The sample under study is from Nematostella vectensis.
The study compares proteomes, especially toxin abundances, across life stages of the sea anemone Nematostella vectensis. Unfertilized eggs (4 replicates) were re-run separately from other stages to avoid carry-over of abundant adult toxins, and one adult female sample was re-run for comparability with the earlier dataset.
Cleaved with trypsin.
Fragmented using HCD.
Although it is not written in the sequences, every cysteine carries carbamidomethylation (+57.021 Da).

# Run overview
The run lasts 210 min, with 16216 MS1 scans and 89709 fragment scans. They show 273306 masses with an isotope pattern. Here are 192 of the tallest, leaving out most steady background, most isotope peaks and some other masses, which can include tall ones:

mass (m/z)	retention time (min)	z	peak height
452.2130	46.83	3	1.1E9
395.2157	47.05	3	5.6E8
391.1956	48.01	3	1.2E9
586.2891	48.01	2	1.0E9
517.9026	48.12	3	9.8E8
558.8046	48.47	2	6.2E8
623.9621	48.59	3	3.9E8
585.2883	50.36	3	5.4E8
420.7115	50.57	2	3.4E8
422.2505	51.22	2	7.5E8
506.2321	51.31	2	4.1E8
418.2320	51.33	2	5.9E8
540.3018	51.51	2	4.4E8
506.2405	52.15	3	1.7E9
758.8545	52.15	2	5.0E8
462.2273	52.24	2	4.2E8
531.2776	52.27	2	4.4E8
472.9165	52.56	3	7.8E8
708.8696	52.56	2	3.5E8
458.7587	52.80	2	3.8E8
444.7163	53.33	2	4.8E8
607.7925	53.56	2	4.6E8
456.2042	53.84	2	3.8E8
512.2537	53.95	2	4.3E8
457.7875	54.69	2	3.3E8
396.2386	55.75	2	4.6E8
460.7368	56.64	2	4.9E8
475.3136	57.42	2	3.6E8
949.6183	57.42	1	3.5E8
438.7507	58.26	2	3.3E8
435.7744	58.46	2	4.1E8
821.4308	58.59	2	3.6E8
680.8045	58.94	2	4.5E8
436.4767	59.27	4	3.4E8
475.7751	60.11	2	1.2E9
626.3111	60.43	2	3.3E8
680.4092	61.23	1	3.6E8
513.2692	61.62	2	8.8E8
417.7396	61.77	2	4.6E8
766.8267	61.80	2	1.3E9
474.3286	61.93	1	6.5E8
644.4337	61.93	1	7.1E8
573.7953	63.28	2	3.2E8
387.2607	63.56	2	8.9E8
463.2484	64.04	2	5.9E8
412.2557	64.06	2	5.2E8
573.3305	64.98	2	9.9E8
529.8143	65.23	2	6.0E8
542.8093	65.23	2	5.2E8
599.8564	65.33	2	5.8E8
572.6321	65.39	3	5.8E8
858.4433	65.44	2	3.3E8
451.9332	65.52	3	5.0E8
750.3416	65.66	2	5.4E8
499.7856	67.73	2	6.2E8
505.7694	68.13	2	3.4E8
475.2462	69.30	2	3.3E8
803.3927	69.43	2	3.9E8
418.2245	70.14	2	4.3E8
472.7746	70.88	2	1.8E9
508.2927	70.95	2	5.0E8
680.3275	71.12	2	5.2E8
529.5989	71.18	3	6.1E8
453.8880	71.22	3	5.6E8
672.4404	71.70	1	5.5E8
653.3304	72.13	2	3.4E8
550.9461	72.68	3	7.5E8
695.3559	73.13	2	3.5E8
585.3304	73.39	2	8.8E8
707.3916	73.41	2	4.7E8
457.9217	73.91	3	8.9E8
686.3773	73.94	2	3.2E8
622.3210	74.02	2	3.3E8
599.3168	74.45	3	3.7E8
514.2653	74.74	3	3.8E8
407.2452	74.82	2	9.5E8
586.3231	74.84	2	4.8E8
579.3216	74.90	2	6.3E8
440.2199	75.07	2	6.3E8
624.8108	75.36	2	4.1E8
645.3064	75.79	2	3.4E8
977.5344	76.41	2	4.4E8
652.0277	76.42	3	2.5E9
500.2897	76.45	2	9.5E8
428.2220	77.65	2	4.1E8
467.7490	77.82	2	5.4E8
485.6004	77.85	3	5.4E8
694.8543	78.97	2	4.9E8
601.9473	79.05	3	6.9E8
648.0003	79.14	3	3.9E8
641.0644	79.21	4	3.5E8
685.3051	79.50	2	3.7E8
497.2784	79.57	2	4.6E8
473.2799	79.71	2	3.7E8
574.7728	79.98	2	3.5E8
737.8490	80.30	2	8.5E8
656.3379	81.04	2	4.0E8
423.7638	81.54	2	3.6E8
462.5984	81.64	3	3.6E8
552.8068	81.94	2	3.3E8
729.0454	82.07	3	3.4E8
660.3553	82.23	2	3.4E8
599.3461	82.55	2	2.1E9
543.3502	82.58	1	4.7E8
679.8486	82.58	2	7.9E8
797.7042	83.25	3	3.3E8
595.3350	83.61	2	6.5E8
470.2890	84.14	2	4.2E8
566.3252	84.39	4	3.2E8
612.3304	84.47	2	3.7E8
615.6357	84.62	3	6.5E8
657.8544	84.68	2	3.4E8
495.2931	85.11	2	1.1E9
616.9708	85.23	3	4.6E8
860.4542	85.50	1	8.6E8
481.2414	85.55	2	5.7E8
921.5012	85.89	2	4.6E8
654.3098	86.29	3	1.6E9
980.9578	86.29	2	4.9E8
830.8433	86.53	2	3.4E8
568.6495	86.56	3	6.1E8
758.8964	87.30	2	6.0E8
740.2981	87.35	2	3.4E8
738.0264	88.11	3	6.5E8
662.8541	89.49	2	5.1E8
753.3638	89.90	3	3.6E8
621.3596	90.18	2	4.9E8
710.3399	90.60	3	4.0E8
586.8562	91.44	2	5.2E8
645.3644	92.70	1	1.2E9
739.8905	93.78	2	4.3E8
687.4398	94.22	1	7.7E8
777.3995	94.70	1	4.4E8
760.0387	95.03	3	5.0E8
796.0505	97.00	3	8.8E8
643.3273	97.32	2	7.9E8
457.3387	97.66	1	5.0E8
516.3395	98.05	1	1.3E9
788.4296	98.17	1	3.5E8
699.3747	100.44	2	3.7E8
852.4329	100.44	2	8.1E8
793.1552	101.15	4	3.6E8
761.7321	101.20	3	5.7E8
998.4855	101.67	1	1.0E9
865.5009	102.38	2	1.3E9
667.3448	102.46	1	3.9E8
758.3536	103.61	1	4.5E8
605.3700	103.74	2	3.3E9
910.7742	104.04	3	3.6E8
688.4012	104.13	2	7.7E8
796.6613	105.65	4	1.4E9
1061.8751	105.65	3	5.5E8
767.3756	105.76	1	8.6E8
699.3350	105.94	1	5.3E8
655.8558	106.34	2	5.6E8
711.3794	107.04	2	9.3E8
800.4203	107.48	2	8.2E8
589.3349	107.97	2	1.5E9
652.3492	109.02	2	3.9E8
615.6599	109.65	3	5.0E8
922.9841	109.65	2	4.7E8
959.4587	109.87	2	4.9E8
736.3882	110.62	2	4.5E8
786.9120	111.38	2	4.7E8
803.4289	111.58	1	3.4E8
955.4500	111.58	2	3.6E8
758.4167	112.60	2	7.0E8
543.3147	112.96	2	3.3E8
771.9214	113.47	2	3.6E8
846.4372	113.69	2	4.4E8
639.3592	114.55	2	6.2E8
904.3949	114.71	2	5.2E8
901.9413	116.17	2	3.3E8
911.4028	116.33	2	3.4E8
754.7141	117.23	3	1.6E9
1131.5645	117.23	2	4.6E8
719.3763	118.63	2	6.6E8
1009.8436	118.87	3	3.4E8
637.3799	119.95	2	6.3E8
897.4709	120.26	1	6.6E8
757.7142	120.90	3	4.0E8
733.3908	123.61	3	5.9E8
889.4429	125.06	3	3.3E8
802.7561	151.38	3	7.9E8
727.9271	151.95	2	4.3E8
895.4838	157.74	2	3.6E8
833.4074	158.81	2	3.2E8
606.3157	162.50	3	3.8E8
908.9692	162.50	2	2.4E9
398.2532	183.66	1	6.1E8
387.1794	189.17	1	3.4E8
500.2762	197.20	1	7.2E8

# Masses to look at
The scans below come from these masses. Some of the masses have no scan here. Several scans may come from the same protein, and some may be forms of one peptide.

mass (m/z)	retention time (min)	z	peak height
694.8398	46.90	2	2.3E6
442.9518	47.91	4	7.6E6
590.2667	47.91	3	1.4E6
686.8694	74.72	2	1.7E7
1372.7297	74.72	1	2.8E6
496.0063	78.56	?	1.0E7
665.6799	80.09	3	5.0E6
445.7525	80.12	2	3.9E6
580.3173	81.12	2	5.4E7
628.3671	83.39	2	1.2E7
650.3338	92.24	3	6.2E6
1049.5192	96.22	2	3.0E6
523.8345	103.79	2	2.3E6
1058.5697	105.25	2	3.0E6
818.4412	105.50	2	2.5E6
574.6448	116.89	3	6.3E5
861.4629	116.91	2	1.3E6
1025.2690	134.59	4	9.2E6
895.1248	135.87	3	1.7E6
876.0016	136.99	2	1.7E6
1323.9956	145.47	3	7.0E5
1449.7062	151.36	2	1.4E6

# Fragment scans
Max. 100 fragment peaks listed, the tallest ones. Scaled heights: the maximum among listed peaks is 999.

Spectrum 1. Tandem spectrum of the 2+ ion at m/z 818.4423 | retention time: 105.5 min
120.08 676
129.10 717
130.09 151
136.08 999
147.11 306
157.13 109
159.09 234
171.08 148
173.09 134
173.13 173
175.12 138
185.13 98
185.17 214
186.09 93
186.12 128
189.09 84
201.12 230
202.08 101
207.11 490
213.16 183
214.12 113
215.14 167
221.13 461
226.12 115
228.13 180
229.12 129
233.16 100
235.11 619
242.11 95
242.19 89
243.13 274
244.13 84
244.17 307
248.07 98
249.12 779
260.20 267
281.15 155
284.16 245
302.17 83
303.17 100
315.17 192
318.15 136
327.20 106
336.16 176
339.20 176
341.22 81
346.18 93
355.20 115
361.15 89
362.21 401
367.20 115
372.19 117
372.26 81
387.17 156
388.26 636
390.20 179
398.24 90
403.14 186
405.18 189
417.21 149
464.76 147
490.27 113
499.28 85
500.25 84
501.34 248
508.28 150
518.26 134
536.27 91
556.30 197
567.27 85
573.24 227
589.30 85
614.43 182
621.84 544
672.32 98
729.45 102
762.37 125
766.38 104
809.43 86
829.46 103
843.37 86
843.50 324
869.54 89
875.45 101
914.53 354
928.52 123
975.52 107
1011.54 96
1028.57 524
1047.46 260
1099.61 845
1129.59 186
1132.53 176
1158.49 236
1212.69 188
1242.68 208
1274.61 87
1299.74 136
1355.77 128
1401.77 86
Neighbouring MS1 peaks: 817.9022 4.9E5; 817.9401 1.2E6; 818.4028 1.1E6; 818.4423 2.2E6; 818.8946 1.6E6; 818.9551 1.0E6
ID: YATSLANANDLIGALK at M+1
Assignment confidence: high
Ions assigned: y1 at 147.11; y2 at 260.20; y4 at 388.26; y5 at 501.34; y6 at 614.43; y7 at 729.45; y9 at 914.53; y10 at 1028.57; y11 at 1099.61; y12 at 1212.69; b2 at 235.11; b3 at 336.16; b5 at 536.27; y1-18 at 129.10; y1-17 at 130.09; y2-18 at 242.19; y10-17 at 1011.54; b3-18 at 318.15; b4-18 at 405.18; b5-18 at 518.26; b6-18 at 589.30; a2 at 207.11; p-17(2+) at 809.43; internal TSL-18 at 284.16; internal TSL at 302.17; immonium Y at 136.08

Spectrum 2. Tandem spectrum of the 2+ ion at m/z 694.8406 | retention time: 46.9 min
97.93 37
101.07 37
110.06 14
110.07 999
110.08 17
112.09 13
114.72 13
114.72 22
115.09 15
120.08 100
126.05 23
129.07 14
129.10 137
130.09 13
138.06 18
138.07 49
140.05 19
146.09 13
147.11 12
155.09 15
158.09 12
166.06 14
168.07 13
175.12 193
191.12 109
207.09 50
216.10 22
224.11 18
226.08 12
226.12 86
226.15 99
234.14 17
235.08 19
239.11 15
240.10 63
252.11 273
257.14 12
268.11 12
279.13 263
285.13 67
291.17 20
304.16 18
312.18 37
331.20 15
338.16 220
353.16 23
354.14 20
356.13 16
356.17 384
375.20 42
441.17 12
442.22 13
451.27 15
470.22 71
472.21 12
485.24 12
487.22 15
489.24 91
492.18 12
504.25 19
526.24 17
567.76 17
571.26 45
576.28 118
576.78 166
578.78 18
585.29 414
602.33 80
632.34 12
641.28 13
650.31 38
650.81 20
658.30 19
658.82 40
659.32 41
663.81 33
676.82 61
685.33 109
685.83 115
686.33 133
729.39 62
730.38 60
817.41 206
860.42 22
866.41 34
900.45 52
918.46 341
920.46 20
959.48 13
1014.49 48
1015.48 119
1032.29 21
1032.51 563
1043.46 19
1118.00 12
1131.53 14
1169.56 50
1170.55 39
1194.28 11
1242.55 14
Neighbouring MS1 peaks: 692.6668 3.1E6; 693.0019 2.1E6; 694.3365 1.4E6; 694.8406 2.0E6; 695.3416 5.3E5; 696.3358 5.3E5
ID: AFHNTSQINAER at M+1
Assignment confidence: fairly high
Lower-ranked matches: KGDEVEFVGHGSK (very low)
More than one peptide fits the precursor and some of the fragments.
Ions assigned for the leading candidate: y1 at 175.12; y2 at 304.16; y3 at 375.20; y4 at 489.24; y5 at 602.33; y6 at 730.38; y7 at 817.41; y8 at 918.46; y9 at 1032.51; y10 at 1169.56; y10(2+) at 585.29; y11(2+) at 658.82; b3 at 356.17; b4 at 470.22; b5 at 571.26; b6 at 658.30; y1-17 at 158.09; y4-17 at 472.21; y8-18 at 900.45; y9-18 at 1014.49; y9-17 at 1015.48; y10-18(2+) at 576.28; y10-17(2+) at 576.78; y11-17(2+) at 650.31; b3-18 at 338.16; a2 at 191.12; a4 at 442.22; p-18(2+) at 685.33; p-17(2+) at 685.83; internal NT at 216.10; internal HN-28 at 224.11; internal HN at 252.11; internal FH-28 at 257.14; internal FH at 285.13; internal HNT at 353.16; immonium Q at 101.07; immonium H at 110.07; immonium R-17 at 112.09; immonium F at 120.08; y11(2+) iso1 at 659.32; p-17(2+) iso1 at 686.33

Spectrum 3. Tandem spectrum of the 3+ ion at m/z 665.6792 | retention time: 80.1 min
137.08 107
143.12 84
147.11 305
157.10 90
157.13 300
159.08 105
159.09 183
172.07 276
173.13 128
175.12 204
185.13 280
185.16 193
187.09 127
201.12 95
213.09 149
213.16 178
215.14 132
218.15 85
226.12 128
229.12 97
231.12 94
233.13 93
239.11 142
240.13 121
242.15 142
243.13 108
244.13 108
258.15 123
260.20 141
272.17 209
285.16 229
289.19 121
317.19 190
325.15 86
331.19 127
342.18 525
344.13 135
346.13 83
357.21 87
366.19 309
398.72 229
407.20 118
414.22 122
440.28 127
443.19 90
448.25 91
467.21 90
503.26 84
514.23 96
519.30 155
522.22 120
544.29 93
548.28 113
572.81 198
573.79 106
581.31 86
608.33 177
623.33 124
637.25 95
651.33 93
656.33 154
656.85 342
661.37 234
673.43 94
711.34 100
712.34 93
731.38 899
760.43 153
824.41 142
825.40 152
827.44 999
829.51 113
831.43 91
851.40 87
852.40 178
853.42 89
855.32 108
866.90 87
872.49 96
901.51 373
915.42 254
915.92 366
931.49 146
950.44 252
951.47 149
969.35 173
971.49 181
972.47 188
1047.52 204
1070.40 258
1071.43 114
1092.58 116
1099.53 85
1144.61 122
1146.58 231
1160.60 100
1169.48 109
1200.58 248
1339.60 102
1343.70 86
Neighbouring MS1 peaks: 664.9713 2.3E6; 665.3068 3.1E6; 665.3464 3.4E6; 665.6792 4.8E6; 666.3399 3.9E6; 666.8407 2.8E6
ID: LANTNHPAMITVPDMVAAK at M+1
Assignment confidence: high
Ions assigned: y1 at 147.11; y2 at 218.15; y3 at 289.19; y5 at 519.30; y7 at 731.38; y7(2+) at 366.19; y9 at 931.49; y13 at 1343.70; b2 at 185.13; b9 at 950.44; b16(2+) at 853.42; y2-17 at 201.12; b9-17(2+) at 467.21; b11-18(2+) at 573.79; a2 at 157.13; internal VAA at 242.15; internal PDM at 344.13; internal VPDM at 443.19; internal PDMVA at 514.23

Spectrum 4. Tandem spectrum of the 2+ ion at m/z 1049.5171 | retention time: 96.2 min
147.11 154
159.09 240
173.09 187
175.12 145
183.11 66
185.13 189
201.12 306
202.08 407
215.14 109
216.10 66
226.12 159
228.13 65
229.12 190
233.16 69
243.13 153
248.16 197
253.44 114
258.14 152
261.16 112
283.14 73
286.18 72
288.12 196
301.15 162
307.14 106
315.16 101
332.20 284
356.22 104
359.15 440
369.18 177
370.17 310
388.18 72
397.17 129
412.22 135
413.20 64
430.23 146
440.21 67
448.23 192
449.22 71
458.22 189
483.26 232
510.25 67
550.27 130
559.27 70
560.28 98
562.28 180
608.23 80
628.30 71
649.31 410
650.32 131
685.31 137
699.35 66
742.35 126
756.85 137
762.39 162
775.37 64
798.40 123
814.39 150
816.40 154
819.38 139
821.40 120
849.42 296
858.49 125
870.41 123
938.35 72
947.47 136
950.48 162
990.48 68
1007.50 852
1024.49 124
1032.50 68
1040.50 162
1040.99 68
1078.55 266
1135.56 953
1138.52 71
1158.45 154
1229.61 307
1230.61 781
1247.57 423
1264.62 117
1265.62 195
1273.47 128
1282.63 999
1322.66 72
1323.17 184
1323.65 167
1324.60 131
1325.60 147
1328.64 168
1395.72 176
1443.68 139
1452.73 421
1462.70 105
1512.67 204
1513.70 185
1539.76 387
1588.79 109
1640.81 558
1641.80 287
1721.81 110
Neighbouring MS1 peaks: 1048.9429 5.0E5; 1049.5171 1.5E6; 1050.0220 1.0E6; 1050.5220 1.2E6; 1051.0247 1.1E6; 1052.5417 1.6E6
ID: ATADVTSGLFGAGTSLSNAETK
Assignment confidence: high
Ions assigned: y1 at 147.11; y2 at 248.16; y5 at 562.28; y6 at 649.31; y7 at 762.39; y8 at 849.42; y9 at 950.48; y10 at 1007.50; y11 at 1078.55; y12 at 1135.56; y13 at 1282.63; y14 at 1395.72; y15 at 1452.73; y16 at 1539.76; y17 at 1640.81; b2 at 173.09; b4 at 359.15; b5 at 458.22; b6 at 559.27; b9 at 816.40; b19 at 1721.81; y4-18 at 430.23; y10-17 at 990.48; y13-18 at 1264.62; y13-17 at 1265.62; b3-18 at 226.12; b5-18 at 440.21; b7-18 at 628.30; b8-18 at 685.31; b9-18 at 798.40; p-18(2+) at 1040.50; p-17(2+) at 1040.99; internal VT-18 at 183.11; internal VT at 201.12; internal SN at 202.08; internal LF-28 at 233.16; internal SGL at 258.14; internal LF at 261.16; internal TAD at 288.12; internal LSN at 315.16

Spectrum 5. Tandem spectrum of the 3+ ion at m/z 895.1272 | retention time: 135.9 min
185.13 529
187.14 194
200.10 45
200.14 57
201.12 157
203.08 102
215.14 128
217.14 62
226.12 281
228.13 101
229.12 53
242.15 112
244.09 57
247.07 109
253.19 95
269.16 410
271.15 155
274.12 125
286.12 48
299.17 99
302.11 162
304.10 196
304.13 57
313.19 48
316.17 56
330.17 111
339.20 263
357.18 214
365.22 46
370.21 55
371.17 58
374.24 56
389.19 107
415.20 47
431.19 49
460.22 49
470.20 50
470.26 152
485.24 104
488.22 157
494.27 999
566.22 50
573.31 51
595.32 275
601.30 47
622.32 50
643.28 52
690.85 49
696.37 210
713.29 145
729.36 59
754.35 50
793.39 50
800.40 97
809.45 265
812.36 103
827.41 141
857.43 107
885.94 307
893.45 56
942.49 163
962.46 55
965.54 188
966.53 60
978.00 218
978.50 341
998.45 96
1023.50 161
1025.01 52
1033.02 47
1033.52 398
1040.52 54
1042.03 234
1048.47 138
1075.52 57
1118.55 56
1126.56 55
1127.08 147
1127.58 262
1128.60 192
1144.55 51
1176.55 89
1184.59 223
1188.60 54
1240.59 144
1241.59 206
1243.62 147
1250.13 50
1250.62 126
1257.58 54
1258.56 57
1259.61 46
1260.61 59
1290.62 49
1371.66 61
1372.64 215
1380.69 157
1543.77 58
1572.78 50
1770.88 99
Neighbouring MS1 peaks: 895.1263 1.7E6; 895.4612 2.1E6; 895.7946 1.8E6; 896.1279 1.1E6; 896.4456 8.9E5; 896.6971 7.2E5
ID: ALMDGIQALGGLYHDYGVLTTPQLH
Assignment confidence: high
Ions assigned: y2 at 269.16; y4 at 494.27; y5 at 595.32; y6 at 696.37; y7 at 809.45; y9 at 965.54; y10 at 1128.60; y11 at 1243.62; y11(2+) at 622.32; y12 at 1380.69; y12(2+) at 690.85; y13 at 1543.77; y15(2+) at 857.43; y16 at 1770.88; y16(2+) at 885.94; y17(2+) at 942.49; y18(2+) at 978.00; y19(2+) at 1042.03; y21(2+) at 1127.08; y22(2+) at 1184.59; y23(2+) at 1250.13; b2 at 185.13; b3 at 316.17; b4 at 431.19; b5 at 488.22; b6 at 601.30; b7 at 729.36; b8 at 800.40; y19-18(2+) at 1033.02; y19-17(2+) at 1033.52; y23-17(2+) at 1241.59; b5-18 at 470.20; a5 at 460.22; a6 at 573.31; internal LT-28 at 187.14; internal QA at 200.10; internal LT at 215.14; internal PQ at 226.12; internal LGG at 228.13; internal IQ at 242.15; internal MD at 247.07; internal GIQ at 299.17; internal MDG at 304.10; internal IQA at 313.19; internal PQL at 339.20; internal GIQA at 370.21; y18(2+) iso1 at 978.50; y21(2+) iso1 at 1127.58; y23(2+) iso1 at 1250.62

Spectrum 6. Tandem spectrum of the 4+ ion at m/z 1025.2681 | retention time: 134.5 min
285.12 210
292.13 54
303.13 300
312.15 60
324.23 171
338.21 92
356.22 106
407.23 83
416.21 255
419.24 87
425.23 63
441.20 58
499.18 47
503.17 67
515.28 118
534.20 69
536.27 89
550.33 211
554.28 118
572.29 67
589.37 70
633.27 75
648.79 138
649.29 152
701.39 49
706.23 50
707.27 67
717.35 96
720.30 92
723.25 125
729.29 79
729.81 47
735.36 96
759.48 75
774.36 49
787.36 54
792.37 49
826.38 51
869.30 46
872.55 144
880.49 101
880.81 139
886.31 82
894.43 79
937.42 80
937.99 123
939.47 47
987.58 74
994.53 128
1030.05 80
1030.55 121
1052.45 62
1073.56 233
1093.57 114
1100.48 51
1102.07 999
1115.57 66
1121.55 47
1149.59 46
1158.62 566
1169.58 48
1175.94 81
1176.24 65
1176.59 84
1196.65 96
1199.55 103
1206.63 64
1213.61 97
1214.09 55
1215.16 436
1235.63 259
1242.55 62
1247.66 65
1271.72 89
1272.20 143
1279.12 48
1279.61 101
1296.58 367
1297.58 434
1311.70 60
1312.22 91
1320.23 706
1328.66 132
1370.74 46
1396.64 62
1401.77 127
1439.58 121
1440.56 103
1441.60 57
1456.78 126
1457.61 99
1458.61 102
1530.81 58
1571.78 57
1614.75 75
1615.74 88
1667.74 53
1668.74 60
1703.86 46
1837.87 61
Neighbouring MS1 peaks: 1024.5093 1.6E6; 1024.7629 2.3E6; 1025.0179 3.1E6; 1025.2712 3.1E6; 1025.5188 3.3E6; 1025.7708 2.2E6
ID: ELLSEYGYDGDNTPIIIGSALCALEGKNDDLGINSIKK at M+2
Assignment confidence: high
Ions assigned: y5 at 589.37; y7 at 759.48; y8 at 872.55; y9 at 987.58; y13 at 1401.77; y13(2+) at 701.39; y14 at 1530.81; y17(2+) at 937.99; y18(2+) at 994.53; y19(2+) at 1030.05; y20(2+) at 1073.56; y21(2+) at 1102.07; y22(2+) at 1158.62; y23(2+) at 1215.16; y24(2+) at 1271.72; y25(2+) at 1320.23; y25(3+) at 880.49; y26(2+) at 1370.74; b3 at 356.22; b5 at 572.29; b6 at 735.36; b7 at 792.37; b13 at 1457.61; b15 at 1667.74; y21-17(2+) at 1093.57; y22-18(2+) at 1149.59; y23-17(2+) at 1206.63; y25-17(2+) at 1311.70; b3-18 at 338.21; b4-18 at 425.23; b5-18 at 554.28; b6-18 at 717.35; b7-18 at 774.36; b8-18 at 937.42; b9-18 at 1052.45; b13-18 at 1439.58; b13-17 at 1440.56; internal PII at 324.23; internal YGYD at 499.18; y19(2+) iso1 at 1030.55; b13 iso1 at 1458.61; b15 iso1 at 1668.74

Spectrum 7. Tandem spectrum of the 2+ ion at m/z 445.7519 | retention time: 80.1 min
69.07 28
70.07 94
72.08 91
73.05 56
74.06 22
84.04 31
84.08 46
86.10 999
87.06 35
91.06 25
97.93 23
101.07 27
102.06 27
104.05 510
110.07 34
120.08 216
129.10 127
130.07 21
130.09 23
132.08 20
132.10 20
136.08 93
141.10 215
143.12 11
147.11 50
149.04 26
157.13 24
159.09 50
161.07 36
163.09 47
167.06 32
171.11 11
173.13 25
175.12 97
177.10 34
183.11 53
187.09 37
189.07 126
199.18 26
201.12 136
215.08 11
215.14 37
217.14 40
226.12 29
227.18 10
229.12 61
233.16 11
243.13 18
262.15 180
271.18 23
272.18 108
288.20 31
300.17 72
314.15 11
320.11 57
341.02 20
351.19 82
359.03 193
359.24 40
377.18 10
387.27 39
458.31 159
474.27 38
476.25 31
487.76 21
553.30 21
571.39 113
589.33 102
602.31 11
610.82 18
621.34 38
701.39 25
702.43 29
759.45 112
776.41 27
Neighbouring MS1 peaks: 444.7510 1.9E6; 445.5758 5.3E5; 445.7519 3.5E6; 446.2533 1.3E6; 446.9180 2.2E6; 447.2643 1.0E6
ID: MGMLAVIR
Assignment confidence: high
Ions assigned: y1 at 175.12; y2 at 288.20; y3 at 387.27; y4 at 458.31; y5 at 571.39; y6 at 702.43; y7 at 759.45; b2 at 189.07; b3 at 320.11; y2-17 at 271.18; a2 at 161.07; internal AV-28 at 143.12; internal AV at 171.11; immonium V at 72.08; immonium L/I at 86.10; immonium M at 104.05

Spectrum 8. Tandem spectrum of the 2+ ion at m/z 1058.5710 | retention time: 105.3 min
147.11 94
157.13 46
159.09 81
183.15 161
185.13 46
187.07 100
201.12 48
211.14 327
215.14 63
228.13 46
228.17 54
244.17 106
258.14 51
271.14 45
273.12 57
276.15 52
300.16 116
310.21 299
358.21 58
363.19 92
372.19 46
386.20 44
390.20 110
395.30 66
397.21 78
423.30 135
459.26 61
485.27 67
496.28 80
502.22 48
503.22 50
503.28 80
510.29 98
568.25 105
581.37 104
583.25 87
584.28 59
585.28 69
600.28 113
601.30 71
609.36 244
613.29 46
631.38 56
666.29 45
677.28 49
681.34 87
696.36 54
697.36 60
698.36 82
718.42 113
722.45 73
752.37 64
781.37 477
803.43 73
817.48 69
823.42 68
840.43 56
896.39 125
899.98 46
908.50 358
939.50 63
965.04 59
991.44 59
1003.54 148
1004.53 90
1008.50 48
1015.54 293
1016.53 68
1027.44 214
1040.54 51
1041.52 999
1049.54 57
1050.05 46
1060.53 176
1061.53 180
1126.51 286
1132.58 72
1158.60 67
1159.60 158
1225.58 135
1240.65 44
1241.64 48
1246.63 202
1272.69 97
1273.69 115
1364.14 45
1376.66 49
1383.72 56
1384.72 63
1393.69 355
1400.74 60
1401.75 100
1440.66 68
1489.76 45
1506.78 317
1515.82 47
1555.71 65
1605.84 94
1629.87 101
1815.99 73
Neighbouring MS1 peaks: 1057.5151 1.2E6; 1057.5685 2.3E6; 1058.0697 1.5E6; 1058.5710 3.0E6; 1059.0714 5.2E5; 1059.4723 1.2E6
ID: GELPLVIFNEGEVSKLNEK at M+1
Assignment confidence: high
Ions assigned: y1 at 147.11; y2 at 276.15; y3 at 390.20; y4 at 503.28; y5 at 631.38; y6 at 718.42; y7 at 817.48; y9 at 1003.54; y10 at 1132.58; y11 at 1246.63; y12 at 1393.69; y12(2+) at 697.36; y13 at 1506.78; y14 at 1605.84; y14(2+) at 803.43; y16 at 1815.99; y16(2+) at 908.50; y17(2+) at 965.04; b2 at 187.07; b3 at 300.16; b4 at 397.21; b5 at 510.29; b6 at 609.36; b7 at 722.45; y2-18 at 258.14; y3-18 at 372.19; y4-18 at 485.27; y12-17 at 1376.66; y13-17 at 1489.76; y16-17(2+) at 899.98; a6 at 581.37; internal PLV at 310.21; internal LPLV at 423.30

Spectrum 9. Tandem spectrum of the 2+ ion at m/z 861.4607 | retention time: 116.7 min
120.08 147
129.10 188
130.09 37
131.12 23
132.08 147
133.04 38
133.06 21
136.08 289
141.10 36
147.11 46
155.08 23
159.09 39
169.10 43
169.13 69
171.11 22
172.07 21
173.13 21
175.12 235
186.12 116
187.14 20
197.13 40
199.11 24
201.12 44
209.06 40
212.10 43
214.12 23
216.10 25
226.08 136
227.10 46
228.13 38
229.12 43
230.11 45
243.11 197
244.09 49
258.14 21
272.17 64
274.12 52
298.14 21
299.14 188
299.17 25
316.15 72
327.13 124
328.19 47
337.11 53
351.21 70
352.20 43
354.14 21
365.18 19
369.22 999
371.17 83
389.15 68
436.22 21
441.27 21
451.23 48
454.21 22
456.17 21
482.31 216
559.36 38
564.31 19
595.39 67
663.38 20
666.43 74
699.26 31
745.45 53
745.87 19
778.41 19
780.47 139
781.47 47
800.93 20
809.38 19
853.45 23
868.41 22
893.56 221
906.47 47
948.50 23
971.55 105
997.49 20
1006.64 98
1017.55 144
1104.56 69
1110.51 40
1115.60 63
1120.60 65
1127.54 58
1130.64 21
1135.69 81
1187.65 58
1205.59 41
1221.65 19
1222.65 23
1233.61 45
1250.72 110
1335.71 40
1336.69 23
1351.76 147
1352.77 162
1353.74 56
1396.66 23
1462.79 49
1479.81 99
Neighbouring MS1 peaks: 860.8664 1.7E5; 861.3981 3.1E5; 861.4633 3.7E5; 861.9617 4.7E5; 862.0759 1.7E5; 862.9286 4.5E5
ID: NQQTDEILNAILPPR
Assignment confidence: high
Ions assigned: y1 at 175.12; y2 at 272.17; y3 at 369.22; y4 at 482.31; y5 at 595.39; y6 at 666.43; y7 at 780.47; y8 at 893.56; y9 at 1006.64; y10 at 1135.69; y11 at 1250.72; y12 at 1351.76; y13 at 1479.81; b2 at 243.11; b3 at 371.17; b10 at 1127.54; y3-18 at 351.21; y3-17 at 352.20; y13-17 at 1462.79; b2-17 at 226.08; b3-17 at 354.14; b4-18 at 454.21; b6-17 at 699.26; b10-17 at 1110.51; b12-17 at 1336.69; internal QT-18 at 212.10; internal LN at 228.13; internal QT at 230.11; internal LNA at 299.17; y12 iso1 at 1352.77

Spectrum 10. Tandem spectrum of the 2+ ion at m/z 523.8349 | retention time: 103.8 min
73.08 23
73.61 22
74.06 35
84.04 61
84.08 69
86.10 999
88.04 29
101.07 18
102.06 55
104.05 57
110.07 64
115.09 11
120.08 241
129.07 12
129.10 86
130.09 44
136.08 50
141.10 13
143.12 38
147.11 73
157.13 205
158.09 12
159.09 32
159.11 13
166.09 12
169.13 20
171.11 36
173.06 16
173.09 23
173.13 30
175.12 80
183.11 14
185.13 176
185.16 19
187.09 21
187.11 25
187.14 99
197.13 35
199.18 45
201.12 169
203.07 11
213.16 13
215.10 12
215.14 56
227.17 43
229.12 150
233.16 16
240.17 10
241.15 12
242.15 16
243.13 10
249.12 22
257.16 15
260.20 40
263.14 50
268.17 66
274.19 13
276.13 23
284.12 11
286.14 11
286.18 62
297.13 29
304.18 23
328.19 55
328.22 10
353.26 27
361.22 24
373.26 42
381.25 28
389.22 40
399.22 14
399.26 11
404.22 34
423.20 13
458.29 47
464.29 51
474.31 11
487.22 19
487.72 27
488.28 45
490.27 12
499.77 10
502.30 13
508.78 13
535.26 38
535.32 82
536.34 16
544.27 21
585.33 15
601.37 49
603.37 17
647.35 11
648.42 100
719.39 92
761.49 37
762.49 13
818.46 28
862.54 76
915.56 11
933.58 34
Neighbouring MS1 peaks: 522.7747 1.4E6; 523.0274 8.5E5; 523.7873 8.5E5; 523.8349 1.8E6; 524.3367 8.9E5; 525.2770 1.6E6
ID: IATLIAGFIK
Assignment confidence: high
Ions assigned: y1 at 147.11; y2 at 260.20; y4 at 464.29; y5 at 535.32; y5(2+) at 268.17; y7 at 761.49; y7(2+) at 381.25; y8 at 862.54; y9 at 933.58; b2 at 185.13; b3 at 286.18; b4 at 399.26; y1-18 at 129.10; y1-17 at 130.09; y9-18 at 915.56; y9-18(2+) at 458.29; a2 at 157.13; internal AG-28 at 101.07; internal AG at 129.07; internal AT at 173.09; internal TL-28 at 187.14; internal TL-18 at 197.13; internal LI-28 at 199.18; internal TL at 215.14; internal LI at 227.17; internal IAG at 242.15; internal AGF at 276.13; internal TLI at 328.22; internal IAGF at 389.22; immonium T at 74.06; immonium K-17 at 84.08; immonium L/I at 86.10; immonium F at 120.08

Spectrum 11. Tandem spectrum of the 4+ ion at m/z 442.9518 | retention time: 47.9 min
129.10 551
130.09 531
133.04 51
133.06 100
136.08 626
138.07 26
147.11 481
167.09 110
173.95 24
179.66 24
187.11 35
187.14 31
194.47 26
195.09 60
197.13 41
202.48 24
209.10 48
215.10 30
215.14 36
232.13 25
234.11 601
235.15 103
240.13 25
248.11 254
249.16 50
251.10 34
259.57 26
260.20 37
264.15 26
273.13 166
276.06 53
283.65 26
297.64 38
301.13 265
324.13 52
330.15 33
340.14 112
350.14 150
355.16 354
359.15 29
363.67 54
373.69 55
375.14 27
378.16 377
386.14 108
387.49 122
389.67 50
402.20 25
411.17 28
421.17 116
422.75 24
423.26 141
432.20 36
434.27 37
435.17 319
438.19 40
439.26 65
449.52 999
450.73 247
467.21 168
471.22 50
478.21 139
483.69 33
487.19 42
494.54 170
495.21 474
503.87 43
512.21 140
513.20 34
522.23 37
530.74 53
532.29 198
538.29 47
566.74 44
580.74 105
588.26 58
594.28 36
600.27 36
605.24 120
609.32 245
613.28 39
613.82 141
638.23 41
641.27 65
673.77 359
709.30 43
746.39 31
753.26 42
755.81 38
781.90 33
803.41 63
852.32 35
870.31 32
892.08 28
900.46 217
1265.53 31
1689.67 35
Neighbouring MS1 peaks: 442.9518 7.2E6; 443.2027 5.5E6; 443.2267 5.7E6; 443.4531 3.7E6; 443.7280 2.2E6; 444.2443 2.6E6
ID: HYGHVDCPGHADYIK
Assignment confidence: high
Ions assigned: y1 at 147.11; y2 at 260.20; y3 at 423.26; y4 at 538.29; y5 at 609.32; y6 at 746.39; y6(2+) at 373.69; y7 at 803.41; y7(2+) at 402.20; y8 at 900.46; y8(2+) at 450.73; y9(2+) at 530.74; y10(2+) at 588.26; y12(3+) at 471.22; b2 at 301.13; b4 at 495.21; b4(2+) at 248.11; b5 at 594.28; b5(2+) at 297.64; b6 at 709.30; b6(2+) at 355.16; b7(2+) at 435.17; b8(2+) at 483.69; b9(2+) at 512.21; b10(2+) at 580.74; b10(3+) at 387.49; b11(3+) at 411.17; b12(2+) at 673.77; b12(3+) at 449.52; b13(3+) at 503.87; y1-18 at 129.10; y1-17 at 130.09; y9-17(2+) at 522.23; b3-18 at 340.14; a2 at 273.13; a3 at 330.15; a4 at 467.21; internal GH-28 at 167.09; internal VD-28 at 187.11; internal GH at 195.09; internal HA at 209.10; internal VD at 215.10; internal DC at 276.06; internal HAD at 324.13; internal ADY at 350.14; internal PGHAD at 478.21; internal HADY at 487.19; internal PGHADY at 641.27; immonium C(cam) at 133.04; immonium Y at 136.08

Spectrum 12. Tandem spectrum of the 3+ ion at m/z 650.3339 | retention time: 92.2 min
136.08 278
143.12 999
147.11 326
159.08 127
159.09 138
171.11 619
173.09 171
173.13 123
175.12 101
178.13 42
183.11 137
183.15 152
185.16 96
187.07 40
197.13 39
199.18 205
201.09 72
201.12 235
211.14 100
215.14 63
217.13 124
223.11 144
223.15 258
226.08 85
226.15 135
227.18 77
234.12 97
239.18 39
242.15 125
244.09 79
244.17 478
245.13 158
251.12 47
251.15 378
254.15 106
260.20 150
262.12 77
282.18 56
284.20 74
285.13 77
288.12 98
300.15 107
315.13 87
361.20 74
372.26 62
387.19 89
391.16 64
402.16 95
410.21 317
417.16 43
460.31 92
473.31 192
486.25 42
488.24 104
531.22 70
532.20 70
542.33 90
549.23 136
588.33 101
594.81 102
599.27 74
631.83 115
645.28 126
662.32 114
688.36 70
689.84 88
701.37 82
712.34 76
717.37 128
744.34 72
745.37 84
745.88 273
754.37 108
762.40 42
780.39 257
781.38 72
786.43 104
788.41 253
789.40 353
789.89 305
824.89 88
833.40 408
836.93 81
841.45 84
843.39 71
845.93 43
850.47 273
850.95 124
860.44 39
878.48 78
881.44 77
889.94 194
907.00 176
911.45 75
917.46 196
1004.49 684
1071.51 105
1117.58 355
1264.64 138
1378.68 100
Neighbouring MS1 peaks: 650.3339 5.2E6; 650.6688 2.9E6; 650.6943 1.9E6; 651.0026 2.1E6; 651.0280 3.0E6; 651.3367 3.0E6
ID: AVISAENFLSEAEDTKPK
Assignment confidence: high
Ions assigned: y1 at 147.11; y2 at 244.17; y3 at 372.26; y4 at 473.31; y5 at 588.33; y6 at 717.37; y7 at 788.41; y8 at 917.46; y9 at 1004.49; y10 at 1117.58; y11 at 1264.64; y12 at 1378.68; y12(2+) at 689.84; y13(2+) at 754.37; y15(2+) at 833.40; y16(2+) at 889.94; b2 at 171.11; b3 at 284.20; y2-18 at 226.15; y13-18(2+) at 745.37; y14-17(2+) at 781.38; y15-17(2+) at 824.89; y16-17(2+) at 881.44; a2 at 143.12; internal SA at 159.08; internal AE-28 at 173.09; internal IS-28 at 173.13; internal IS-18 at 183.11; internal AE at 201.09; internal IS at 201.12; internal EN-18 at 226.08; internal NF-28 at 234.12; internal EN at 244.09; internal NF at 262.12; internal SAE at 288.12; internal AEN at 315.13; internal ENF at 391.16; internal SAEN at 402.16; internal SEAE at 417.16

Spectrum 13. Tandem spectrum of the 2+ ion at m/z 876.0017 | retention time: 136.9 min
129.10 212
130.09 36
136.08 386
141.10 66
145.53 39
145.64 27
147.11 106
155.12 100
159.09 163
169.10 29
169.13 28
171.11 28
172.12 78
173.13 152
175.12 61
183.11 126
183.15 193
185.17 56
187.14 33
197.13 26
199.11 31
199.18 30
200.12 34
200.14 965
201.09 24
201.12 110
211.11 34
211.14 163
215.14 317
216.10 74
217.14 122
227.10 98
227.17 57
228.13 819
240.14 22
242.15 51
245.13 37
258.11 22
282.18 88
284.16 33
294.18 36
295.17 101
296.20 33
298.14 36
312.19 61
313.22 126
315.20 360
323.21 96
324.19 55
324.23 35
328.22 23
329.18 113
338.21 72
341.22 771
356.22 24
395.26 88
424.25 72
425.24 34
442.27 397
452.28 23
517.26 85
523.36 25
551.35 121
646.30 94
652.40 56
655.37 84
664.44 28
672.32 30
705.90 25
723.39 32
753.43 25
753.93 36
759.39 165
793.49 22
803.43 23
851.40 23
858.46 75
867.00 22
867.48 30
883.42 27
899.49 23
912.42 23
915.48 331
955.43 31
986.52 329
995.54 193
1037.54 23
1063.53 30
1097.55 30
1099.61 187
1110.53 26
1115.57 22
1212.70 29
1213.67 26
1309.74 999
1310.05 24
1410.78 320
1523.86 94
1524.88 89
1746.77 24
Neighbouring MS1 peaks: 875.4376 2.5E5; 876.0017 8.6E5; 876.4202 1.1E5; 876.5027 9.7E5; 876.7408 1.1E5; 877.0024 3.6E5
ID: NLLTPLLAGVLESDPAK
Assignment confidence: high
Ions assigned: y1 at 147.11; y3 at 315.20; y5 at 517.26; y6 at 646.30; y7 at 759.39; y8 at 858.46; y9 at 915.48; y10 at 986.52; y11 at 1099.61; y13 at 1309.74; y13(2+) at 655.37; y14 at 1410.78; y14(2+) at 705.90; y15 at 1523.86; b2 at 228.13; b3 at 341.22; b4 at 442.27; b6 at 652.40; y1-18 at 129.10; y1-17 at 130.09; y2-17 at 201.12; y15-18(2+) at 753.43; b2-17 at 211.11; b3-18 at 323.21; b3-17 at 324.19; b4-18 at 424.25; b4-17 at 425.24; a2 at 200.14; a3 at 313.22; p-18(2+) at 867.00; internal PA-28 at 141.10; internal PA at 169.10; internal TP-28 at 171.11; internal PL-28 at 183.15; internal LT-28 at 187.14; internal LT-18 at 197.13; internal TP at 199.11; internal LL-28 at 199.18; internal PL at 211.14; internal LT at 215.14; internal LL at 227.17; internal LAG at 242.15; internal LTP-18 at 294.18; internal LTP at 312.19; internal PLL at 324.23; internal LLT at 328.22; internal PLLA at 395.26; internal PLLAG at 452.28; internal PLLAGV at 551.35; y15-18(2+) iso1 at 753.93

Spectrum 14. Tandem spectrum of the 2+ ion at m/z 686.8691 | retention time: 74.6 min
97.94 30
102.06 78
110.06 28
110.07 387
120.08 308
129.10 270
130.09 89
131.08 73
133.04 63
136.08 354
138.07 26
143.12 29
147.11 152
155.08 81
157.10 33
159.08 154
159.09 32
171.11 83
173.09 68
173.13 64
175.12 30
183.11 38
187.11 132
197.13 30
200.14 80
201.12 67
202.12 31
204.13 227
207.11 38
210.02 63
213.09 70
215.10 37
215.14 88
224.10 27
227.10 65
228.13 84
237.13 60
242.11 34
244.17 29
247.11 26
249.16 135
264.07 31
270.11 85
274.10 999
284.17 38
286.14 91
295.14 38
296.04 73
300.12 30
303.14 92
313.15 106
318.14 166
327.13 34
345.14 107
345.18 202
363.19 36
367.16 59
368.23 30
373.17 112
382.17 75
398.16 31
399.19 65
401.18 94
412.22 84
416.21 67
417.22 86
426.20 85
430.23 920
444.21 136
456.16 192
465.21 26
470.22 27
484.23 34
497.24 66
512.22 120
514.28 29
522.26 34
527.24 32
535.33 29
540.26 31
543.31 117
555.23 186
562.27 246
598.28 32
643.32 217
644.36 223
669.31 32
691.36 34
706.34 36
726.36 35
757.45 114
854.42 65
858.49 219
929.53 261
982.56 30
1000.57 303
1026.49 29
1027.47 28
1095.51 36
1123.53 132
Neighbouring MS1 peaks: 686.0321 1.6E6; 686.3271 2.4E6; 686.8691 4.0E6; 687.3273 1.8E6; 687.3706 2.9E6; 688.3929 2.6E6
ID: TGDVAATITLPEGK
Assignment confidence: high
Ions assigned: y1 at 147.11; y2 at 204.13; y4 at 430.23; y5 at 543.31; y6 at 644.36; y7 at 757.45; y8 at 858.49; y9 at 929.53; y10 at 1000.57; b2 at 159.08; b3 at 274.10; b4 at 373.17; b5 at 444.21; y1-18 at 129.10; y1-17 at 130.09; y2-17 at 187.11; y4-18 at 412.22; y10-18 at 982.56; b5-18 at 426.20; b6-18 at 497.24; b7-18 at 598.28; a2 at 131.08; a4 at 345.18; a5 at 416.21; internal VA-28 at 143.12; internal AT-18 at 155.08; internal VA at 171.11; internal AT at 173.09; internal TI-18 at 197.13; internal DV at 215.10; internal TI at 215.14; internal PE at 227.10; internal DVA at 286.14; immonium E at 102.06

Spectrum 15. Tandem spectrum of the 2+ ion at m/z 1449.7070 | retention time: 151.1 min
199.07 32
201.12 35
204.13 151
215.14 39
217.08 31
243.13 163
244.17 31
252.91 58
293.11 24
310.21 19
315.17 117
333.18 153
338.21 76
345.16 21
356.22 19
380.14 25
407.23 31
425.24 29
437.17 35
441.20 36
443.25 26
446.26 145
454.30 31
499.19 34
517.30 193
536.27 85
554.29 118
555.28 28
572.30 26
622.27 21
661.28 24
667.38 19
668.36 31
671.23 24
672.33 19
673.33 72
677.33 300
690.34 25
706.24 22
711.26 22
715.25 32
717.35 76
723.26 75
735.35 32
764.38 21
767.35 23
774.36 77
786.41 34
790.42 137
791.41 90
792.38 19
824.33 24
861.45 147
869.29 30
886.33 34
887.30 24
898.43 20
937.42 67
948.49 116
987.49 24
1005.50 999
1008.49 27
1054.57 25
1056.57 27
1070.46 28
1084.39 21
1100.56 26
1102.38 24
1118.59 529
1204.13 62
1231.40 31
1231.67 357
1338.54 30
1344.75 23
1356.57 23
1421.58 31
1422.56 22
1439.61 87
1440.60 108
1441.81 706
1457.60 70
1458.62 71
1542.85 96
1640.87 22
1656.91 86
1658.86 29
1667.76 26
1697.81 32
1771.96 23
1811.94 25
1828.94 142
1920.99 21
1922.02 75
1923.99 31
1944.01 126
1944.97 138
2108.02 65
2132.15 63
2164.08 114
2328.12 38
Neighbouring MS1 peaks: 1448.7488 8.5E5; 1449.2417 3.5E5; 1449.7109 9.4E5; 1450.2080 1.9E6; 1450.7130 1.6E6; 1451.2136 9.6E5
ID: ELLSEYGYDGDNTPIIIGSALCALEGK
Assignment confidence: high
Ions assigned: y2 at 204.13; y3 at 333.18; y4 at 446.26; y5 at 517.30; y6 at 677.33; y7 at 790.42; y8 at 861.45; y9 at 948.49; y10 at 1005.50; y11 at 1118.59; y12 at 1231.67; y13 at 1344.75; y14 at 1441.81; y15 at 1542.85; y16 at 1656.91; y18 at 1828.94; y19 at 1944.01; y21 at 2164.08; b2 at 243.13; b3 at 356.22; b4 at 443.25; b5 at 572.30; b6 at 735.35; b7 at 792.38; b9 at 1070.46; b12 at 1356.57; b13 at 1457.60; b15 at 1667.76; y3-18 at 315.17; y10-18 at 987.49; y11-18 at 1100.56; y18-17 at 1811.94; b3-18 at 338.21; b4-18 at 425.24; b5-18 at 554.29; b6-18 at 717.35; b7-18 at 774.36; b8-18 at 937.42; b12-18 at 1338.54; b13-18 at 1439.61; b13-17 at 1440.60; a2 at 215.14; a7 at 764.38; internal SE-18 at 199.07; internal LS at 201.12; internal SE at 217.08; internal EY at 293.11; internal ALC at 345.16; internal SEY at 380.14; internal SEYG at 437.17; internal YGYD at 499.19; b13 iso1 at 1458.62

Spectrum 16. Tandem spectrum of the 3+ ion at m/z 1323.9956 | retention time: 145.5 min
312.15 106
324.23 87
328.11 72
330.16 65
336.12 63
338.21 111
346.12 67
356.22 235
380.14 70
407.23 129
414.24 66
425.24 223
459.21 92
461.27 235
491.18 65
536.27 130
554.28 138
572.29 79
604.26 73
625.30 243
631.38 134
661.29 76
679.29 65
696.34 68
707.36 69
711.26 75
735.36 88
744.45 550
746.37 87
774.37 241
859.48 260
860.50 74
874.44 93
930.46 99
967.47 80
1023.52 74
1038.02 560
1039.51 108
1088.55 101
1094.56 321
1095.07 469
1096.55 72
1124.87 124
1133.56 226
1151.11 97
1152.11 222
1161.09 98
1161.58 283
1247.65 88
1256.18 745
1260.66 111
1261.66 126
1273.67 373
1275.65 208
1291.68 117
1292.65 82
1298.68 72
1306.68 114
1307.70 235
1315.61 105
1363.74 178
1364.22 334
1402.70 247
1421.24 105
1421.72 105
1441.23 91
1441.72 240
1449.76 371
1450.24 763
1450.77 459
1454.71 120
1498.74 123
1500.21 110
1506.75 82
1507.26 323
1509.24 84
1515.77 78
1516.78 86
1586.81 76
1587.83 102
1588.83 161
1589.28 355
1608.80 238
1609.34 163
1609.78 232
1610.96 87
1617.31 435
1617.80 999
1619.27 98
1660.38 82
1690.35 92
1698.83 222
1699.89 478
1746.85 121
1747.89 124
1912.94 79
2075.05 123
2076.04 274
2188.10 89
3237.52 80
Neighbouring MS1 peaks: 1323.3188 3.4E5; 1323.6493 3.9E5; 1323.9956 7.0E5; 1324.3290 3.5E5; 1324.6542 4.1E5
ID: ELLSEYGYDGDNTPIIIGSALCALEGKNDDLGINSIK at M+2
Assignment confidence: high
Ions assigned: y4 at 461.27; y6 at 631.38; y7 at 744.45; y8 at 859.48; y10 at 1088.55; y12 at 1273.67; y13 at 1402.70; y14 at 1515.77; y15 at 1586.81; y16 at 1746.85; y17(2+) at 930.46; y20 at 2075.05; y20(2+) at 1038.02; y21 at 2188.10; y21(2+) at 1094.56; y22(2+) at 1151.11; y24(2+) at 1256.18; y25(2+) at 1306.68; y26(2+) at 1363.74; y27(2+) at 1421.24; y28(2+) at 1449.76; y29(2+) at 1507.26; y31(2+) at 1617.31; y32(2+) at 1698.83; b3 at 356.22; b5 at 572.29; b6 at 735.36; y10-17(2+) at 536.27; y24-17(2+) at 1247.65; y28-17(2+) at 1441.23; y29-17(2+) at 1498.74; y31-17(2+) at 1608.80; y32-17(2+) at 1690.35; b3-18 at 338.21; b4-18 at 425.24; b5-18 at 554.28; b7-18 at 774.37; a6 at 707.36; internal LSE-18 at 312.15; internal PII at 324.23; internal LSE at 330.16; internal SEY at 380.14; y14 iso1 at 1516.78; y31(2+) iso1 at 1617.80

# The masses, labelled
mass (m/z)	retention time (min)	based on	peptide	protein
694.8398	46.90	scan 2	AFHNTSQINAER at M+1	-
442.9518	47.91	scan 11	HYGHVDCPGHADYIK	Elongation factor Tu (A7S8T2)
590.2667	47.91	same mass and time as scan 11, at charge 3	HYGHVDCPGHADYIK	Elongation factor Tu (A7S8T2)
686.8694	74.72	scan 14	TGDVAATITLPEGK	Elongation factor Tu (A7S8T2)
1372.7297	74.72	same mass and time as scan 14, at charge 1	TGDVAATITLPEGK	Elongation factor Tu (A7S8T2)
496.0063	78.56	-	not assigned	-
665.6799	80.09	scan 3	LANTNHPAMITVPDMVAAK at M+1	Heat shock protein 75 kDa, mitochondrial (A7RS03)
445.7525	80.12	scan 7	MGMLAVIR	Phosphoacetylglucosamine mutase (A7S2H7)
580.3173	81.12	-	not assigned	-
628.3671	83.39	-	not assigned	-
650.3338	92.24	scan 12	AVISAENFLSEAEDTKPK	Heat shock protein 75 kDa, mitochondrial (A7RS03)
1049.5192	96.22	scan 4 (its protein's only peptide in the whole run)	ATADVTSGLFGAGTSLSNAETK	RanBD1 domain-containing protein (A7SQ74) (rests on one peptide)
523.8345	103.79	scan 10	IATLIAGFIK	Phosphoacetylglucosamine mutase (A7S2H7)
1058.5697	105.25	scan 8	GELPLVIFNEGEVSKLNEK at M+1	Phosphoacetylglucosamine mutase (A7S2H7)
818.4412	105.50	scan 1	YATSLANANDLIGALK at M+1	Phosphoacetylglucosamine mutase (A7S2H7)
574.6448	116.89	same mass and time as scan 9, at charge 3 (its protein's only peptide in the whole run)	NQQTDEILNAILPPR	33 kDa inner dynein arm light chain, axonemal (A7RQ98) (rests on one peptide)
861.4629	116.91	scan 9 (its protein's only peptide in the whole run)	NQQTDEILNAILPPR	33 kDa inner dynein arm light chain, axonemal (A7RQ98) (rests on one peptide)
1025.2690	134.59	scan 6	ELLSEYGYDGDNTPIIIGSALCALEGKNDDLGINSIKK at M+2	Elongation factor Tu (A7S8T2)
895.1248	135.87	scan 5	ALMDGIQALGGLYHDYGVLTTPQLH	Phosphoacetylglucosamine mutase (A7S2H7)
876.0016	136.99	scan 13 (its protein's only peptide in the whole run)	NLLTPLLAGVLESDPAK	IKK (E5G603) (rests on one peptide)
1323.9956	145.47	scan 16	ELLSEYGYDGDNTPIIIGSALCALEGKNDDLGINSIK at M+2	Elongation factor Tu (A7S8T2)
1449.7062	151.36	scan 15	ELLSEYGYDGDNTPIIIGSALCALEGK	Elongation factor Tu (A7S8T2)

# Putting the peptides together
- Scans 1, 5, 7, 8 and 10: 5 peptides of Phosphoacetylglucosamine mutase (NEMVEDRAFT_v1g242391, A7S2H7). These scans cover residues 43-50, 92-107, 139-163, 228-246 and 299-308 of its 541 residues.
- Scans 3 and 12: 2 peptides of Heat shock protein 75 kDa, mitochondrial (NEMVEDRAFT_v1g162107, A7RS03). These scans cover residues 474-491 and 529-547 of its 635 residues.
- Scans 6, 11, 14, 15 and 16: 5 peptides of Elongation factor Tu (NEMVEDRAFT_v1g229673, A7S8T2). These scans cover residues 79-93, 164-201 and 345-358 of its 404 residues.